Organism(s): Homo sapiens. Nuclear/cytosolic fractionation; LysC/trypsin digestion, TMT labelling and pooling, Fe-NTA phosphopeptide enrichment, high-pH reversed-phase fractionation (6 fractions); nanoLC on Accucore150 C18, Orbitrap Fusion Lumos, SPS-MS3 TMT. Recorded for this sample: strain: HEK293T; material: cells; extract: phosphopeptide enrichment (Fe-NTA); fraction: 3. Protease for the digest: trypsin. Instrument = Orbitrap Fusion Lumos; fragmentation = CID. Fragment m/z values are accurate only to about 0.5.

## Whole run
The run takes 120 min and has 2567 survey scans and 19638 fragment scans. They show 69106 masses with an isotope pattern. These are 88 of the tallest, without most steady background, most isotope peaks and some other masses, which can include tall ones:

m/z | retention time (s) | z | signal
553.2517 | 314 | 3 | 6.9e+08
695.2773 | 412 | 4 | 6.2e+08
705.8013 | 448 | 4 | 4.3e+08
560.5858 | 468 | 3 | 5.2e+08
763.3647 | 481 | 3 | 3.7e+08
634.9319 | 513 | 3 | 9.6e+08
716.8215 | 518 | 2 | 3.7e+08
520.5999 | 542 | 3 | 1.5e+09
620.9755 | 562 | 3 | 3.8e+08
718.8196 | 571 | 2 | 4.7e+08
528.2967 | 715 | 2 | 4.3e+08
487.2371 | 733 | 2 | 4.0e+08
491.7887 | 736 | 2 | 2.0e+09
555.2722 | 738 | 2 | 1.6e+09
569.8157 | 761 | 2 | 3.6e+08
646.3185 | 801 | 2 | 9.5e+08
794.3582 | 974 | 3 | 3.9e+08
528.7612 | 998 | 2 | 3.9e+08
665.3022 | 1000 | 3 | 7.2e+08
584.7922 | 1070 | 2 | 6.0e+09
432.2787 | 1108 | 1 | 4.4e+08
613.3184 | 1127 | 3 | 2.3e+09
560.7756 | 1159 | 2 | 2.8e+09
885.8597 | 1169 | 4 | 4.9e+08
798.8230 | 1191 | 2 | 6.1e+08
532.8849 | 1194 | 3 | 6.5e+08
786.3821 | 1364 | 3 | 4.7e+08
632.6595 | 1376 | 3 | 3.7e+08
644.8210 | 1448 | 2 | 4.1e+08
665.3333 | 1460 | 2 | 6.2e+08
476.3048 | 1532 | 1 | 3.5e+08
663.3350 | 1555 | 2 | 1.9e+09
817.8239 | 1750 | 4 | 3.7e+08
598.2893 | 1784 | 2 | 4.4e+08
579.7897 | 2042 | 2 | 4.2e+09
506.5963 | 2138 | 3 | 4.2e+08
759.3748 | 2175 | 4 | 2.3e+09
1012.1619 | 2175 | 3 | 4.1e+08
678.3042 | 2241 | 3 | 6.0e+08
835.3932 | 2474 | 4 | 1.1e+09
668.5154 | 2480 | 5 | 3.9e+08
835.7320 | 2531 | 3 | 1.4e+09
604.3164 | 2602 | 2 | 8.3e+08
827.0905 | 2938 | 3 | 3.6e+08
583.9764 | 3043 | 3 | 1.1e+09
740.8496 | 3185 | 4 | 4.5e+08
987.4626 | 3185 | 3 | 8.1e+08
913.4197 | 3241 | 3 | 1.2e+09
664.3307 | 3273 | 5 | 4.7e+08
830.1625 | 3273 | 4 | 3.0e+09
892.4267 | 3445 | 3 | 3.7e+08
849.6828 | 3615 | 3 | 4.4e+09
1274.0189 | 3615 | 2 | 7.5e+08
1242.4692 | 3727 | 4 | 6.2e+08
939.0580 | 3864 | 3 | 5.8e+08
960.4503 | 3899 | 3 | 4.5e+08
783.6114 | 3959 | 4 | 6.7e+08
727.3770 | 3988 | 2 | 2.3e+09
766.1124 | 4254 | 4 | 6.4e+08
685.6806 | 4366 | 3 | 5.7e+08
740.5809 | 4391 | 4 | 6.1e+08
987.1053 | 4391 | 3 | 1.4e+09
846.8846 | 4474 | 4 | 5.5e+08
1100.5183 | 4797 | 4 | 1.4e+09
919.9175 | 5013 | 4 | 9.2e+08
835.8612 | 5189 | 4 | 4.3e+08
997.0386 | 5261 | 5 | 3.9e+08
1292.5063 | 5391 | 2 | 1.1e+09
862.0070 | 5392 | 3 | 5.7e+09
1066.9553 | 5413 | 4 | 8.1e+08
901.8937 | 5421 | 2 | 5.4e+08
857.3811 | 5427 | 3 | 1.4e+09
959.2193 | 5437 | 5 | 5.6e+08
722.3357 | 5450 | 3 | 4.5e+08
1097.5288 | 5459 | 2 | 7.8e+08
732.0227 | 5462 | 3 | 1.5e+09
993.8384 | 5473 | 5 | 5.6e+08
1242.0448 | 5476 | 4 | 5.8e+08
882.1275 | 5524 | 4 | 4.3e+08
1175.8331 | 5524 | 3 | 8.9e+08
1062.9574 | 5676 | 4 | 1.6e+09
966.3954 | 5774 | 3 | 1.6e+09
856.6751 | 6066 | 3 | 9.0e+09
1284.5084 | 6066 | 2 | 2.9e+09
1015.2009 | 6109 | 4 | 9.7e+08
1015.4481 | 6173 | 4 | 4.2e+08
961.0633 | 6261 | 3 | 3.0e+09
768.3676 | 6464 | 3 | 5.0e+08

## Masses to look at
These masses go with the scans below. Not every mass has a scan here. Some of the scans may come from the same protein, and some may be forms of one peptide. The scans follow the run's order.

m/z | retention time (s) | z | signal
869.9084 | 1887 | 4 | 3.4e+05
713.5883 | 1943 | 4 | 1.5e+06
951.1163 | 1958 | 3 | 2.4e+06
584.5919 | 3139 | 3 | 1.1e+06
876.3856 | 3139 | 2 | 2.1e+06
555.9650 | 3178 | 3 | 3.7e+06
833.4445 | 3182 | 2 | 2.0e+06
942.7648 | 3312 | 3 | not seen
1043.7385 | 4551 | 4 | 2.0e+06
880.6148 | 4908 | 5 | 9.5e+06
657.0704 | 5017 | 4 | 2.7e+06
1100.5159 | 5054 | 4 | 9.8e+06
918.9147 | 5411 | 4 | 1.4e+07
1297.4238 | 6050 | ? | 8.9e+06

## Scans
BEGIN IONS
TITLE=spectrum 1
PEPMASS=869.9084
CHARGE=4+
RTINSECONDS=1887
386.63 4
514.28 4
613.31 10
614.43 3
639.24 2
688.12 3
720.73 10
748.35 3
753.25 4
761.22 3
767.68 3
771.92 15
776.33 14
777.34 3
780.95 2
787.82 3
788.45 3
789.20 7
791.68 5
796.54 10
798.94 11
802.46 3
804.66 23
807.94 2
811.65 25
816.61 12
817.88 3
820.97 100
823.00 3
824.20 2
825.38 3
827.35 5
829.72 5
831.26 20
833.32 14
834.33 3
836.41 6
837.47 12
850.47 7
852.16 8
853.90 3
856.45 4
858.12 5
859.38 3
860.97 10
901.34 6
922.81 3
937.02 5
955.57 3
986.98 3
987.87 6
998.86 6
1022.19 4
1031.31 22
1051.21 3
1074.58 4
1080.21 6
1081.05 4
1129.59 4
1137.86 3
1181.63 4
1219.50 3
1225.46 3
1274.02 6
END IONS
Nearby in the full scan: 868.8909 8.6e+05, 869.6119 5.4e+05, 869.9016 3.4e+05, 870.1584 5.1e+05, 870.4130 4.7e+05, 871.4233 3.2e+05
Fragment annotation:
mz,ion
613.31,b5
614.43,b5+i
720.73,y16(3+) or y17-H3PO4(3+)
776.33,b6
777.34,b6+i
820.97,y19(3+)
833.32,b7
834.33,b7+i
937.02,y14-H3PO4(2+)
1031.31,b25(3+) or y16-H3PO4(2+)
1129.59,y17(2+)
1181.63,y19-H3PO4(2+)
1219.50,b11
Putative peptide: [+229.1629]-TGGPAYGPSSDVSTASETES[+79.9663]EK[+229.1629]REEPNR
Estimated confidence: doubtful, 35%
Next best: [+229.1629]-TGGPAYGPSSDVSTAS[+79.9663]ETESEK[+229.1629]REEPNR (doubtful, 30%); [+229.1629]-TGGPAYGPSSDVSTASET[+79.9663]ESEK[+229.1629]REEPNR (doubtful, 15%); [+229.1629]-TGGPAYGPSSDVS[+79.9663]TASETESEK[+229.1629]REEPNR (doubtful, 5%)
Localization is not certain.
Protein: RNA-binding protein FXR2 (FXR2, P51116)

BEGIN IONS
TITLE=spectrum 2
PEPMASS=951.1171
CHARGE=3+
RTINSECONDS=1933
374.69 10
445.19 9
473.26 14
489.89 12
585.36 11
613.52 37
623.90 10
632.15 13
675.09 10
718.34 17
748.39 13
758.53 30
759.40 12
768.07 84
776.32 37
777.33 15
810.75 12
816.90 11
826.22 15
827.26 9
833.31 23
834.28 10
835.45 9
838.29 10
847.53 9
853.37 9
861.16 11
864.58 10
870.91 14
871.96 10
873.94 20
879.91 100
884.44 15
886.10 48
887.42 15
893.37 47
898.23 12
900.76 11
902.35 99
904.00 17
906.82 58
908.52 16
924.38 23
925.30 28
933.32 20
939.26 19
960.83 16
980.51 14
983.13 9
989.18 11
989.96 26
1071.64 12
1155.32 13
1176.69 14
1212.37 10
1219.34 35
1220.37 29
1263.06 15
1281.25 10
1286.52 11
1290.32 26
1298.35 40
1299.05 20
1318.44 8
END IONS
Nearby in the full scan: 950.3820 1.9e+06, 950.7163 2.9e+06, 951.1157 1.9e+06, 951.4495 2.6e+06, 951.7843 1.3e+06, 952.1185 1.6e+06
Fragment annotation:
mz,ion
374.69,y4(2+)
445.19,b3
489.89,y6(2+)
718.34,y11-H3PO4(2+)
748.39,y4
768.07,y12-H3PO4(2+)
776.32,b6
777.33,b6+i
816.90,y12(2+)
833.31,b7
834.28,b7+i
1155.32,y19(2+) or y20-H3PO4(2+)
1219.34,b11
1220.37,b11+i
1290.32,b22-H3PO4(2+)
1318.44,b12
Putative peptide: [+229.1629]-TGGPAYGPSSDVSTAS[+79.9663]ETESEK[+229.1629]R
Estimated confidence: tentative, 40%
Next best: [+229.1629]-TGGPAYGPSSDVS[+79.9663]TASETESEK[+229.1629]R (doubtful, 20%); [+229.1629]-TGGPAYGPSSDVST[+79.9663]ASETESEK[+229.1629]R (doubtful, 15%); [+229.1629]-TGGPAYGPSSDVSTASET[+79.9663]ESEK[+229.1629]R (doubtful, 15%)
Localization is not certain.
Protein: RNA-binding protein FXR2 (FXR2, P51116)

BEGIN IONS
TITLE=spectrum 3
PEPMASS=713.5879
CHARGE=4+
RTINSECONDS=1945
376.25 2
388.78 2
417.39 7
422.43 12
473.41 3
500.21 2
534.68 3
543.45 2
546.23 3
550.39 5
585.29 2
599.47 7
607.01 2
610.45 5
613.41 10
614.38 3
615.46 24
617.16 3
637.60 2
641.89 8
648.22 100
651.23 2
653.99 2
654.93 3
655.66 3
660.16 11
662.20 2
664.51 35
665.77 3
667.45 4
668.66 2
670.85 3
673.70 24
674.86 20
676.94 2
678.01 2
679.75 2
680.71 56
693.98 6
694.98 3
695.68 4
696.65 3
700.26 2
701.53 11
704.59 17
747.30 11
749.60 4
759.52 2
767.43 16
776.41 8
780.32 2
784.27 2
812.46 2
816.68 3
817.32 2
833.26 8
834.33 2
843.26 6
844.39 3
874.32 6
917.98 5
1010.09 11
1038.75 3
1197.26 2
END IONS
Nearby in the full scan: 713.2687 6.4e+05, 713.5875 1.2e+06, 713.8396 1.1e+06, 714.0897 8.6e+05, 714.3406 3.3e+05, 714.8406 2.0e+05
Fragment annotation:
mz,ion
610.45,b11(2+)
613.41,b5
614.38,b5+i
660.16,b12(2+) or y17-H3PO4(3+)
673.70,y16(3+) or y9(2+)
747.30,y18(3+)
767.43,y11(2+)
776.41,b6
833.26,b7 or b16(2+)
874.32,y13(2+)
917.98,y14(2+)
1010.09,y16(2+)
1038.75,y17(2+)
Putative peptide: [+229.1629]-TGGPAYGPSSDVSTASETES[+79.9663]EK[+229.1629]R
Estimated confidence: doubtful, 35%
Next best: [+229.1629]-TGGPAYGPSSDVSTAS[+79.9663]ETESEK[+229.1629]R (doubtful, 25%); [+229.1629]-TGGPAYGPSSDVSTASET[+79.9663]ESEK[+229.1629]R (doubtful, 15%); [+229.1629]-TGGPAYGPSSDVST[+79.9663]ASETESEK[+229.1629]R (doubtful, 10%)
Localization is not certain.
Protein: RNA-binding protein FXR2 (FXR2, P51116)

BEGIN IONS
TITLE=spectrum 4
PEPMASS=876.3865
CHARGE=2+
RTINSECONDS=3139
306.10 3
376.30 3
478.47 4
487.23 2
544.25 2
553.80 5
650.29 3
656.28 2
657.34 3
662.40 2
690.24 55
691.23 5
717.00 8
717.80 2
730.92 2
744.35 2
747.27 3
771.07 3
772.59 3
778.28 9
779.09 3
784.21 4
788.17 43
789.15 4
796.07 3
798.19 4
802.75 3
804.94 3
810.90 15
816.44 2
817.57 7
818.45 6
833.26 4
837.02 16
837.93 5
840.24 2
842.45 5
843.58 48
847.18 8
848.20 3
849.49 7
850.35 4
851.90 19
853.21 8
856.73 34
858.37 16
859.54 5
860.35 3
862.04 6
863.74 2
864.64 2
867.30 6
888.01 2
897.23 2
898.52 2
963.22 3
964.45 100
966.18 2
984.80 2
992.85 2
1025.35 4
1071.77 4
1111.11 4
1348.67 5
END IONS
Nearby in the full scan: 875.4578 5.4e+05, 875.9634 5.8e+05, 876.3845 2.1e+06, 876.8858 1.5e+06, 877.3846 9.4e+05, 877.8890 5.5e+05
Fragment annotation:
mz,ion
306.10,y2
650.29,b3
690.24,y6-H3PO4 or b4-NH3
778.28,b5
779.09,b5+i
788.17,y6
789.15,y6+i
849.49,b6
850.35,b6+i
964.45,b7
1348.67,b11-H3PO4
Putative peptide: [+229.1629]-QEYGAADPGFT[+79.9663]MR
Estimated confidence: confident, 99%
Protein: Leucine-rich repeat and calponin homology domain-containing protein 2 (LRCH2, Q5VUJ6)

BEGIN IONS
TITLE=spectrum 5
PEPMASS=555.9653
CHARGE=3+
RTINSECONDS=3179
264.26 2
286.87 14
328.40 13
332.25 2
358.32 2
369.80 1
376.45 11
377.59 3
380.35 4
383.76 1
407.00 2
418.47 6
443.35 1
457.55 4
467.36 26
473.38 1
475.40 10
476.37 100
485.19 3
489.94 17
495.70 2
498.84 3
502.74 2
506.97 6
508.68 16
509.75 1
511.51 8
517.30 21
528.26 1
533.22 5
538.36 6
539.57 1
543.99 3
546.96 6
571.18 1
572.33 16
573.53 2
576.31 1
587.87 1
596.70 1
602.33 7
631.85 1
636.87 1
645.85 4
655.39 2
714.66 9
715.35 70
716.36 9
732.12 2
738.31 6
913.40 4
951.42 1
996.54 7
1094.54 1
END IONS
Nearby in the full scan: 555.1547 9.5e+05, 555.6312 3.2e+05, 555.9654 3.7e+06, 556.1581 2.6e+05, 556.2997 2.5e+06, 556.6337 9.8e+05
Fragment annotation:
mz,ion
286.87,y3(2+)
328.40,y4-H3PO4(2+)
376.45,y1
377.59,y1+i
467.36,y6-H2O(2+)
475.40,y2
476.37,y6(2+)
498.84,b7-H3PO4(2+)
572.33,y3
602.33,b3
655.39,y4-H3PO4
715.35,b4
716.36,b4+i
913.40,b6
996.54,b7-H3PO4
1094.54,b7
Putative peptide: [+229.1629]-ENELPTT[+79.9663]PVK[+229.1629]
Estimated confidence: confident, 98%
Protein: Deformed epidermal autoregulatory factor 1 homolog (DEAF1, O75398)

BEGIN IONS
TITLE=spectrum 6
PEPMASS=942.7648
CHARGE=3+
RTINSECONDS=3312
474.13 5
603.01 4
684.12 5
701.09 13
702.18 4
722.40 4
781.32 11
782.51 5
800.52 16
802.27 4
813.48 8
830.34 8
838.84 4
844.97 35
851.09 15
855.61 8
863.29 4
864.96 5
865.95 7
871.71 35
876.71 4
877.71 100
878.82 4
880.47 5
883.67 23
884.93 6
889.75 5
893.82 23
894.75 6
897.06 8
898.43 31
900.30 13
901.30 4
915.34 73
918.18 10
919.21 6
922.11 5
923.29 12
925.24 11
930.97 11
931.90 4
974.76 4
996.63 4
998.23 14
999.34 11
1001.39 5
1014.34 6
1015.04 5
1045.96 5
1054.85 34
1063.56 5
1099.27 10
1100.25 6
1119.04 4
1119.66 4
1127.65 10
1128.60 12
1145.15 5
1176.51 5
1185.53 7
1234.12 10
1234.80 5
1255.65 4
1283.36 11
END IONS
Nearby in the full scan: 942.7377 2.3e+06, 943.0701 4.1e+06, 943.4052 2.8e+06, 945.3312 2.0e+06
Fragment annotation:
mz,ion
603.01,y5-H3PO4
701.09,y5
800.52,b13(2+)
813.48,b6
855.61,b14-H2O(2+)
900.30,b7 or y8-H3PO4
915.34,b15(2+)
998.23,y8
999.34,y8+i
1001.39,y9-H3PO4
1014.34,b8
1054.85,b18-H2O(2+)
1063.56,b18(2+)
1099.27,y9
1100.25,y9+i
1127.65,b19(2+) or b9
1255.65,b10
Putative peptide: [+229.1629]-VQGEAVSNIQENTQTPTVQEES[+79.9663]E
Estimated confidence: fairly confident, 85%
Protein: Nascent polypeptide-associated complex subunit alpha (NACA, Q13765)

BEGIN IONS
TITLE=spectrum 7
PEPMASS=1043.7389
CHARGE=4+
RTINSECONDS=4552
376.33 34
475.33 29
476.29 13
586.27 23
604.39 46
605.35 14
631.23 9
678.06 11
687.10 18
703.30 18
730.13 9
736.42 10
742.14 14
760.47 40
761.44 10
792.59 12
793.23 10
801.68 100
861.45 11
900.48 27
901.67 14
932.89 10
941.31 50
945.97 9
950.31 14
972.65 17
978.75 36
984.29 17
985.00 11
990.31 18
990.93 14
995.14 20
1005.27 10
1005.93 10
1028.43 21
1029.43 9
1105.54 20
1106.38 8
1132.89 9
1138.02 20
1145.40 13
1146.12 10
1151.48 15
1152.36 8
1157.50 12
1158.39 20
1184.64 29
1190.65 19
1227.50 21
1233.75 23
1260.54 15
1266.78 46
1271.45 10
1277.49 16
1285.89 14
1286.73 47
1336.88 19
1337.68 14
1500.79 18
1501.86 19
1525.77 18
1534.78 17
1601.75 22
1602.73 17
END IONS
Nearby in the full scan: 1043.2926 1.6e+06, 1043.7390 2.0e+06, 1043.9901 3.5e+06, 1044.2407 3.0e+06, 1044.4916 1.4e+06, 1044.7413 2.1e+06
Fragment annotation:
mz,ion
376.33,y1
475.33,y2
586.27,b4
604.39,y3
605.35,y3+i
703.30,y4
760.47,y5
761.44,y5+i
861.45,y6
900.48,b7
901.67,b7+i
941.31,b16-H2O(2+)
1028.43,b8
1029.43,b8+i
1105.54,y8
1106.38,y8+i
1157.50,b9
1271.45,b10
1285.89,y20(2+)
1336.88,y21(2+)
1500.79,b12
1501.86,b12+i
1601.75,b13
1602.73,b13+i
Putative peptide: [+229.1629]-GEAVSNIQENTQTPTVQEES[+79.9663]EEEEVDETGVEVK[+229.1629]
Estimated confidence: leaning, 70%
Next best: [+229.1629]-GEAVSNIQENTQTPT[+79.9663]VQEESEEEEVDETGVEVK[+229.1629] (doubtful, 20%); [+229.1629]-GEAVSNIQENTQT[+79.9663]PTVQEESEEEEVDETGVEVK[+229.1629] (doubtful, 5%)
Localization is not certain.
Protein: Nascent polypeptide-associated complex subunit alpha (NACA, Q13765)

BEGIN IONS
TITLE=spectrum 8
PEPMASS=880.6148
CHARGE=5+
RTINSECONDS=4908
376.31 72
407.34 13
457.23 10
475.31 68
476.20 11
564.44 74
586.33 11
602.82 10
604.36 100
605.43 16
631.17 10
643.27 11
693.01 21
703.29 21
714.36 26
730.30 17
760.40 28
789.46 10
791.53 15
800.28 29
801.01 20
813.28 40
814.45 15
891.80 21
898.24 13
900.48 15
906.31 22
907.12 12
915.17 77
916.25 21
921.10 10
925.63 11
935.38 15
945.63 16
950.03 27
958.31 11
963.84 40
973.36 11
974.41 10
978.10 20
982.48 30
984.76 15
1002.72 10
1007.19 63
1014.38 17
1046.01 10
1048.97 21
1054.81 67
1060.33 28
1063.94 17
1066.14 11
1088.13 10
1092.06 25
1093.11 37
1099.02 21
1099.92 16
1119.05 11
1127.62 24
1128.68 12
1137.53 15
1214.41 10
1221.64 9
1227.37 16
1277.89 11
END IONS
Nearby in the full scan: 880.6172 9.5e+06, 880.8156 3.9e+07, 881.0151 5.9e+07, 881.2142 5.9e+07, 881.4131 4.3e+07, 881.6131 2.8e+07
Fragment annotation:
mz,ion
376.31,y1
457.23,b2
475.31,y2
476.20,y2+i
564.44,b9(2+)
586.33,y3-H2O
602.82,y9(2+)
604.36,y3
605.43,y3+i
643.27,b4
703.29,y4
714.36,b5
760.40,y5
900.48,b7
915.17,b15(2+)
1014.38,b8 or b17(2+)
1054.81,b18-H2O(2+)
1127.62,b9
1128.68,b9+i
1137.53,y17(2+)
Putative peptide: [+229.1629]-VQGEAVSNIQENTQTPTVQEES[+79.9663]EEEEVDETGVEVK[+229.1629]
Estimated confidence: tentative, 40%
Next best: [+229.1629]-VQGEAVSNIQENTQT[+79.9663]PTVQEESEEEEVDETGVEVK[+229.1629] (doubtful, 20%); [+229.1629]-VQGEAVSNIQENTQTPTVQEESEEEEVDET[+79.9663]GVEVK[+229.1629] (doubtful, 10%); [+229.1629]-VQGEAVSNIQENTQTPT[+79.9663]VQEESEEEEVDETGVEVK[+229.1629] (doubtful, 10%)
Localization is not certain.
Protein: Nascent polypeptide-associated complex subunit alpha (NACA, Q13765)

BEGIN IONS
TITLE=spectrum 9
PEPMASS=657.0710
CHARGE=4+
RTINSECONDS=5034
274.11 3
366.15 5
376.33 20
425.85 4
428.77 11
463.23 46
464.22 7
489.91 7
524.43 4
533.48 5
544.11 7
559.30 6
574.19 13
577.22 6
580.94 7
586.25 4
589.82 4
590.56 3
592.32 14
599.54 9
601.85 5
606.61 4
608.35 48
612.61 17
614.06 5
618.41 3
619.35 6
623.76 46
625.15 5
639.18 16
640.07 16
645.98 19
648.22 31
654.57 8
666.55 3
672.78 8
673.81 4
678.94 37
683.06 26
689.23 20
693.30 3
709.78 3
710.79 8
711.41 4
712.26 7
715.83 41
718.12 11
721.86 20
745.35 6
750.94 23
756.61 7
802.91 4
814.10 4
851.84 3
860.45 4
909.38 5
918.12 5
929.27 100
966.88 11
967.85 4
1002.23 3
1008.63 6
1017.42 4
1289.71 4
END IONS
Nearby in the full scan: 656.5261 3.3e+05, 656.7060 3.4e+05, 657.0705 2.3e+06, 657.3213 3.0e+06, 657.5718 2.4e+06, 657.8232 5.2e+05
Fragment annotation:
mz,ion
376.33,y1
425.85,b5(2+)
463.23,y2
464.22,y2+i
489.91,b7(2+)
533.48,b8(2+)
589.82,b9(2+)
592.32,y3
608.35,b3
654.57,b10(2+)
693.30,y4
710.79,b11(2+)
745.35,b12-H3PO4(2+)
802.91,b13-H3PO4(2+)
909.38,b14(2+)
918.12,b15-H3PO4(2+)
966.88,b15(2+)
1017.42,b16(2+)
1289.71,b10-H2O
Putative peptide: [+229.1629]-QLHLEGASLELS[+79.9663]DDDTESK[+229.1629]
Estimated confidence: leaning, 65%
Next best: [+229.1629]-QLHLEGAS[+79.9663]LELSDDDTESK[+229.1629] (doubtful, 35%)
Localization is not certain.
Protein: Myosin-10 (MYH10, P35580)

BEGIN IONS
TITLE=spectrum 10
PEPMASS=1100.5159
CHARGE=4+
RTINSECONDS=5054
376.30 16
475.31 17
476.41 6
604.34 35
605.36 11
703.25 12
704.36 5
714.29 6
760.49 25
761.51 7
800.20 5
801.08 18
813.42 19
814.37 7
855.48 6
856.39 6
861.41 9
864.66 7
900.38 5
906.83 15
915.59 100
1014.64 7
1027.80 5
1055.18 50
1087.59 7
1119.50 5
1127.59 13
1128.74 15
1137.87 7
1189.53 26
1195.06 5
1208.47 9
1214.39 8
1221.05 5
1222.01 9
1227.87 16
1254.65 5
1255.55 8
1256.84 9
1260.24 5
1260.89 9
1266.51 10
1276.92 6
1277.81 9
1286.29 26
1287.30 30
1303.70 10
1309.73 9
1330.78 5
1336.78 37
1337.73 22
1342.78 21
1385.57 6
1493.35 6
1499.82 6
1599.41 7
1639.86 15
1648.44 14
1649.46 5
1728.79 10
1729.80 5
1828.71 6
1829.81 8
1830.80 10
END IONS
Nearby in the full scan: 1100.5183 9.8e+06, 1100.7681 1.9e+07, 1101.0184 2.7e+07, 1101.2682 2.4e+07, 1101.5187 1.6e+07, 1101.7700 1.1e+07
Fragment annotation:
mz,ion
376.30,y1
475.31,y2
476.41,y2+i
604.34,y3
605.36,y3+i
714.29,b5
760.49,y5
761.51,y5+i
813.42,b6
814.37,b6+i
861.41,y6
900.38,b7
1014.64,b8
1087.59,y8-H2O
1127.59,b9 or b19(2+)
1255.55,b10
1256.84,b21(2+)
1286.29,y20(2+)
1336.78,y21(2+)
1829.81,y31-H3PO4(2+)
Putative peptide: [+229.1629]-VQGEAVSNIQENTQTPTVQEES[+79.9663]EEEEVDETGVEVK[+229.1629]
Estimated confidence: tentative, 45%
Next best: [+229.1629]-VQGEAVSNIQENTQTPTVQEESEEEEVDET[+79.9663]GVEVK[+229.1629] (doubtful, 30%); [+229.1629]-VQGEAVSNIQENTQTPT[+79.9663]VQEESEEEEVDETGVEVK[+229.1629] (doubtful, 10%); [+229.1629]-VQGEAVSNIQENTQT[+79.9663]PTVQEESEEEEVDETGVEVK[+229.1629] (doubtful, 10%)
Localization is not certain.
Protein: Nascent polypeptide-associated complex subunit alpha (NACA, Q13765)

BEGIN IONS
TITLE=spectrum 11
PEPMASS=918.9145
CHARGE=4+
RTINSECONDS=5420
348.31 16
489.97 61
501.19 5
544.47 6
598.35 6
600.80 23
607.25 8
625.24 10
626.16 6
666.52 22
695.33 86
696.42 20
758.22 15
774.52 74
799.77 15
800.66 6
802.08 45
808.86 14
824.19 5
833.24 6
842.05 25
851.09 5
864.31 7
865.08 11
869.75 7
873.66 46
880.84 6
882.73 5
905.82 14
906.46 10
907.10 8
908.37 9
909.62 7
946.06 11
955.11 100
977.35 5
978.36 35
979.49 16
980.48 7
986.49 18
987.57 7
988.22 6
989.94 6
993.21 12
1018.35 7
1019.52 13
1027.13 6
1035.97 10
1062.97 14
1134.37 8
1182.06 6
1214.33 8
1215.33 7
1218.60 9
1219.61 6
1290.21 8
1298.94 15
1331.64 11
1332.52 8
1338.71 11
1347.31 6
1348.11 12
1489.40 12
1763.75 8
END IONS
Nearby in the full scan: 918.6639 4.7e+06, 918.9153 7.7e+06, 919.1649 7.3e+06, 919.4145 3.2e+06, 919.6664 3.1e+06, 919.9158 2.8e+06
Fragment annotation:
mz,ion
348.31,y7(2+)
489.97,y10(2+)
501.19,y5
598.35,y6
666.52,b10(2+)
695.33,y7
696.42,y7+i
758.22,b5
774.52,b12(2+)
824.19,y8
842.05,y16(2+)
864.31,y9-NH3
905.82,y18-H3PO4(2+)
906.46,y17(2+)
946.06,y18-H2O(2+)
955.11,y18(2+)
978.36,y10
979.49,y10+i
986.49,b16-H2O(2+)
1018.35,b7
1019.52,y19(2+)
1062.97,y20(2+)
1218.60,b9
1219.61,b9+i
1298.94,b22-H3PO4(2+)
1331.64,b10
1332.52,b10+i
1338.71,b22-H2O(2+)
1489.40,b25(2+)
1763.75,b14
Putative peptide: [+229.1629]-DPDSNPYSLLDTSEPEPPVDS[+79.9663]EPGEPPPASAR picked at isotope +1
Estimated confidence: tentative, 55%
Next best: [+229.1629]-DPDSNPYSLLDTS[+79.9663]EPEPPVDSEPGEPPPASAR picked at isotope +1 (doubtful, 25%); [+229.1629]-DPDSNPYSLLDT[+79.9663]SEPEPPVDSEPGEPPPASAR picked at isotope +1 (doubtful, 5%)
Localization is not certain.
Protein: RNA-binding protein FXR2 (FXR2, P51116)

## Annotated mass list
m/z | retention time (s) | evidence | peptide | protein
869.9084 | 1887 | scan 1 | [+229.1629]-TGGPAYGPSSDVSTASETES[+79.9663]EK[+229.1629]REEPNR (site uncertain) | FXR2
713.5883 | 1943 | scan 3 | [+229.1629]-TGGPAYGPSSDVSTASETES[+79.9663]EK[+229.1629]R (site uncertain) | FXR2
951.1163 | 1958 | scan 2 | [+229.1629]-TGGPAYGPSSDVSTAS[+79.9663]ETESEK[+229.1629]R (site uncertain) | FXR2
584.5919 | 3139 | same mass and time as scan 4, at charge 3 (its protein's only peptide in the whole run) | [+229.1629]-QEYGAADPGFT[+79.9663]MR | LRCH2 (rests on one peptide)
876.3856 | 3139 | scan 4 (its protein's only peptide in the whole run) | [+229.1629]-QEYGAADPGFT[+79.9663]MR | LRCH2 (rests on one peptide)
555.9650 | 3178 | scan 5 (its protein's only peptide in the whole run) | [+229.1629]-ENELPTT[+79.9663]PVK[+229.1629] | DEAF1 (rests on one peptide)
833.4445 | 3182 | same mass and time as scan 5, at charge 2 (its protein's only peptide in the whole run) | [+229.1629]-ENELPTT[+79.9663]PVK[+229.1629] | DEAF1 (rests on one peptide)
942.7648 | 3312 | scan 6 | [+229.1629]-VQGEAVSNIQENTQTPTVQEES[+79.9663]E | NACA
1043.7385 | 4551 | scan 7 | [+229.1629]-GEAVSNIQENTQTPTVQEES[+79.9663]EEEEVDETGVEVK[+229.1629] (site uncertain) | NACA
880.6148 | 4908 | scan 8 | [+229.1629]-VQGEAVSNIQENTQTPTVQEES[+79.9663]EEEEVDETGVEVK[+229.1629] (site uncertain) | NACA
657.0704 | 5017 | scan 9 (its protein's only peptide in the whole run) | [+229.1629]-QLHLEGASLELS[+79.9663]DDDTESK[+229.1629] (site uncertain) | MYH10 (rests on one peptide)
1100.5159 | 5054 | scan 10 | [+229.1629]-VQGEAVSNIQENTQTPTVQEES[+79.9663]EEEEVDETGVEVK[+229.1629] (site uncertain) | NACA
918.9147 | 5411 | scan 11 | [+229.1629]-DPDSNPYSLLDTSEPEPPVDS[+79.9663]EPGEPPPASAR picked at isotope +1 (site uncertain) | FXR2
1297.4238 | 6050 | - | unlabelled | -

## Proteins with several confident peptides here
- Scans 1, 2, 3 and 11: 3 peptides of RNA-binding protein FXR2 (FXR2, P51116). These scans cover residues 438-465 and 513-544 of its 673 residues.
- Scans 6, 7, 8 and 10: 3 peptides of Nascent polypeptide-associated complex subunit alpha (NACA, Q13765). These scans cover residues 145-179 of its 215 residues.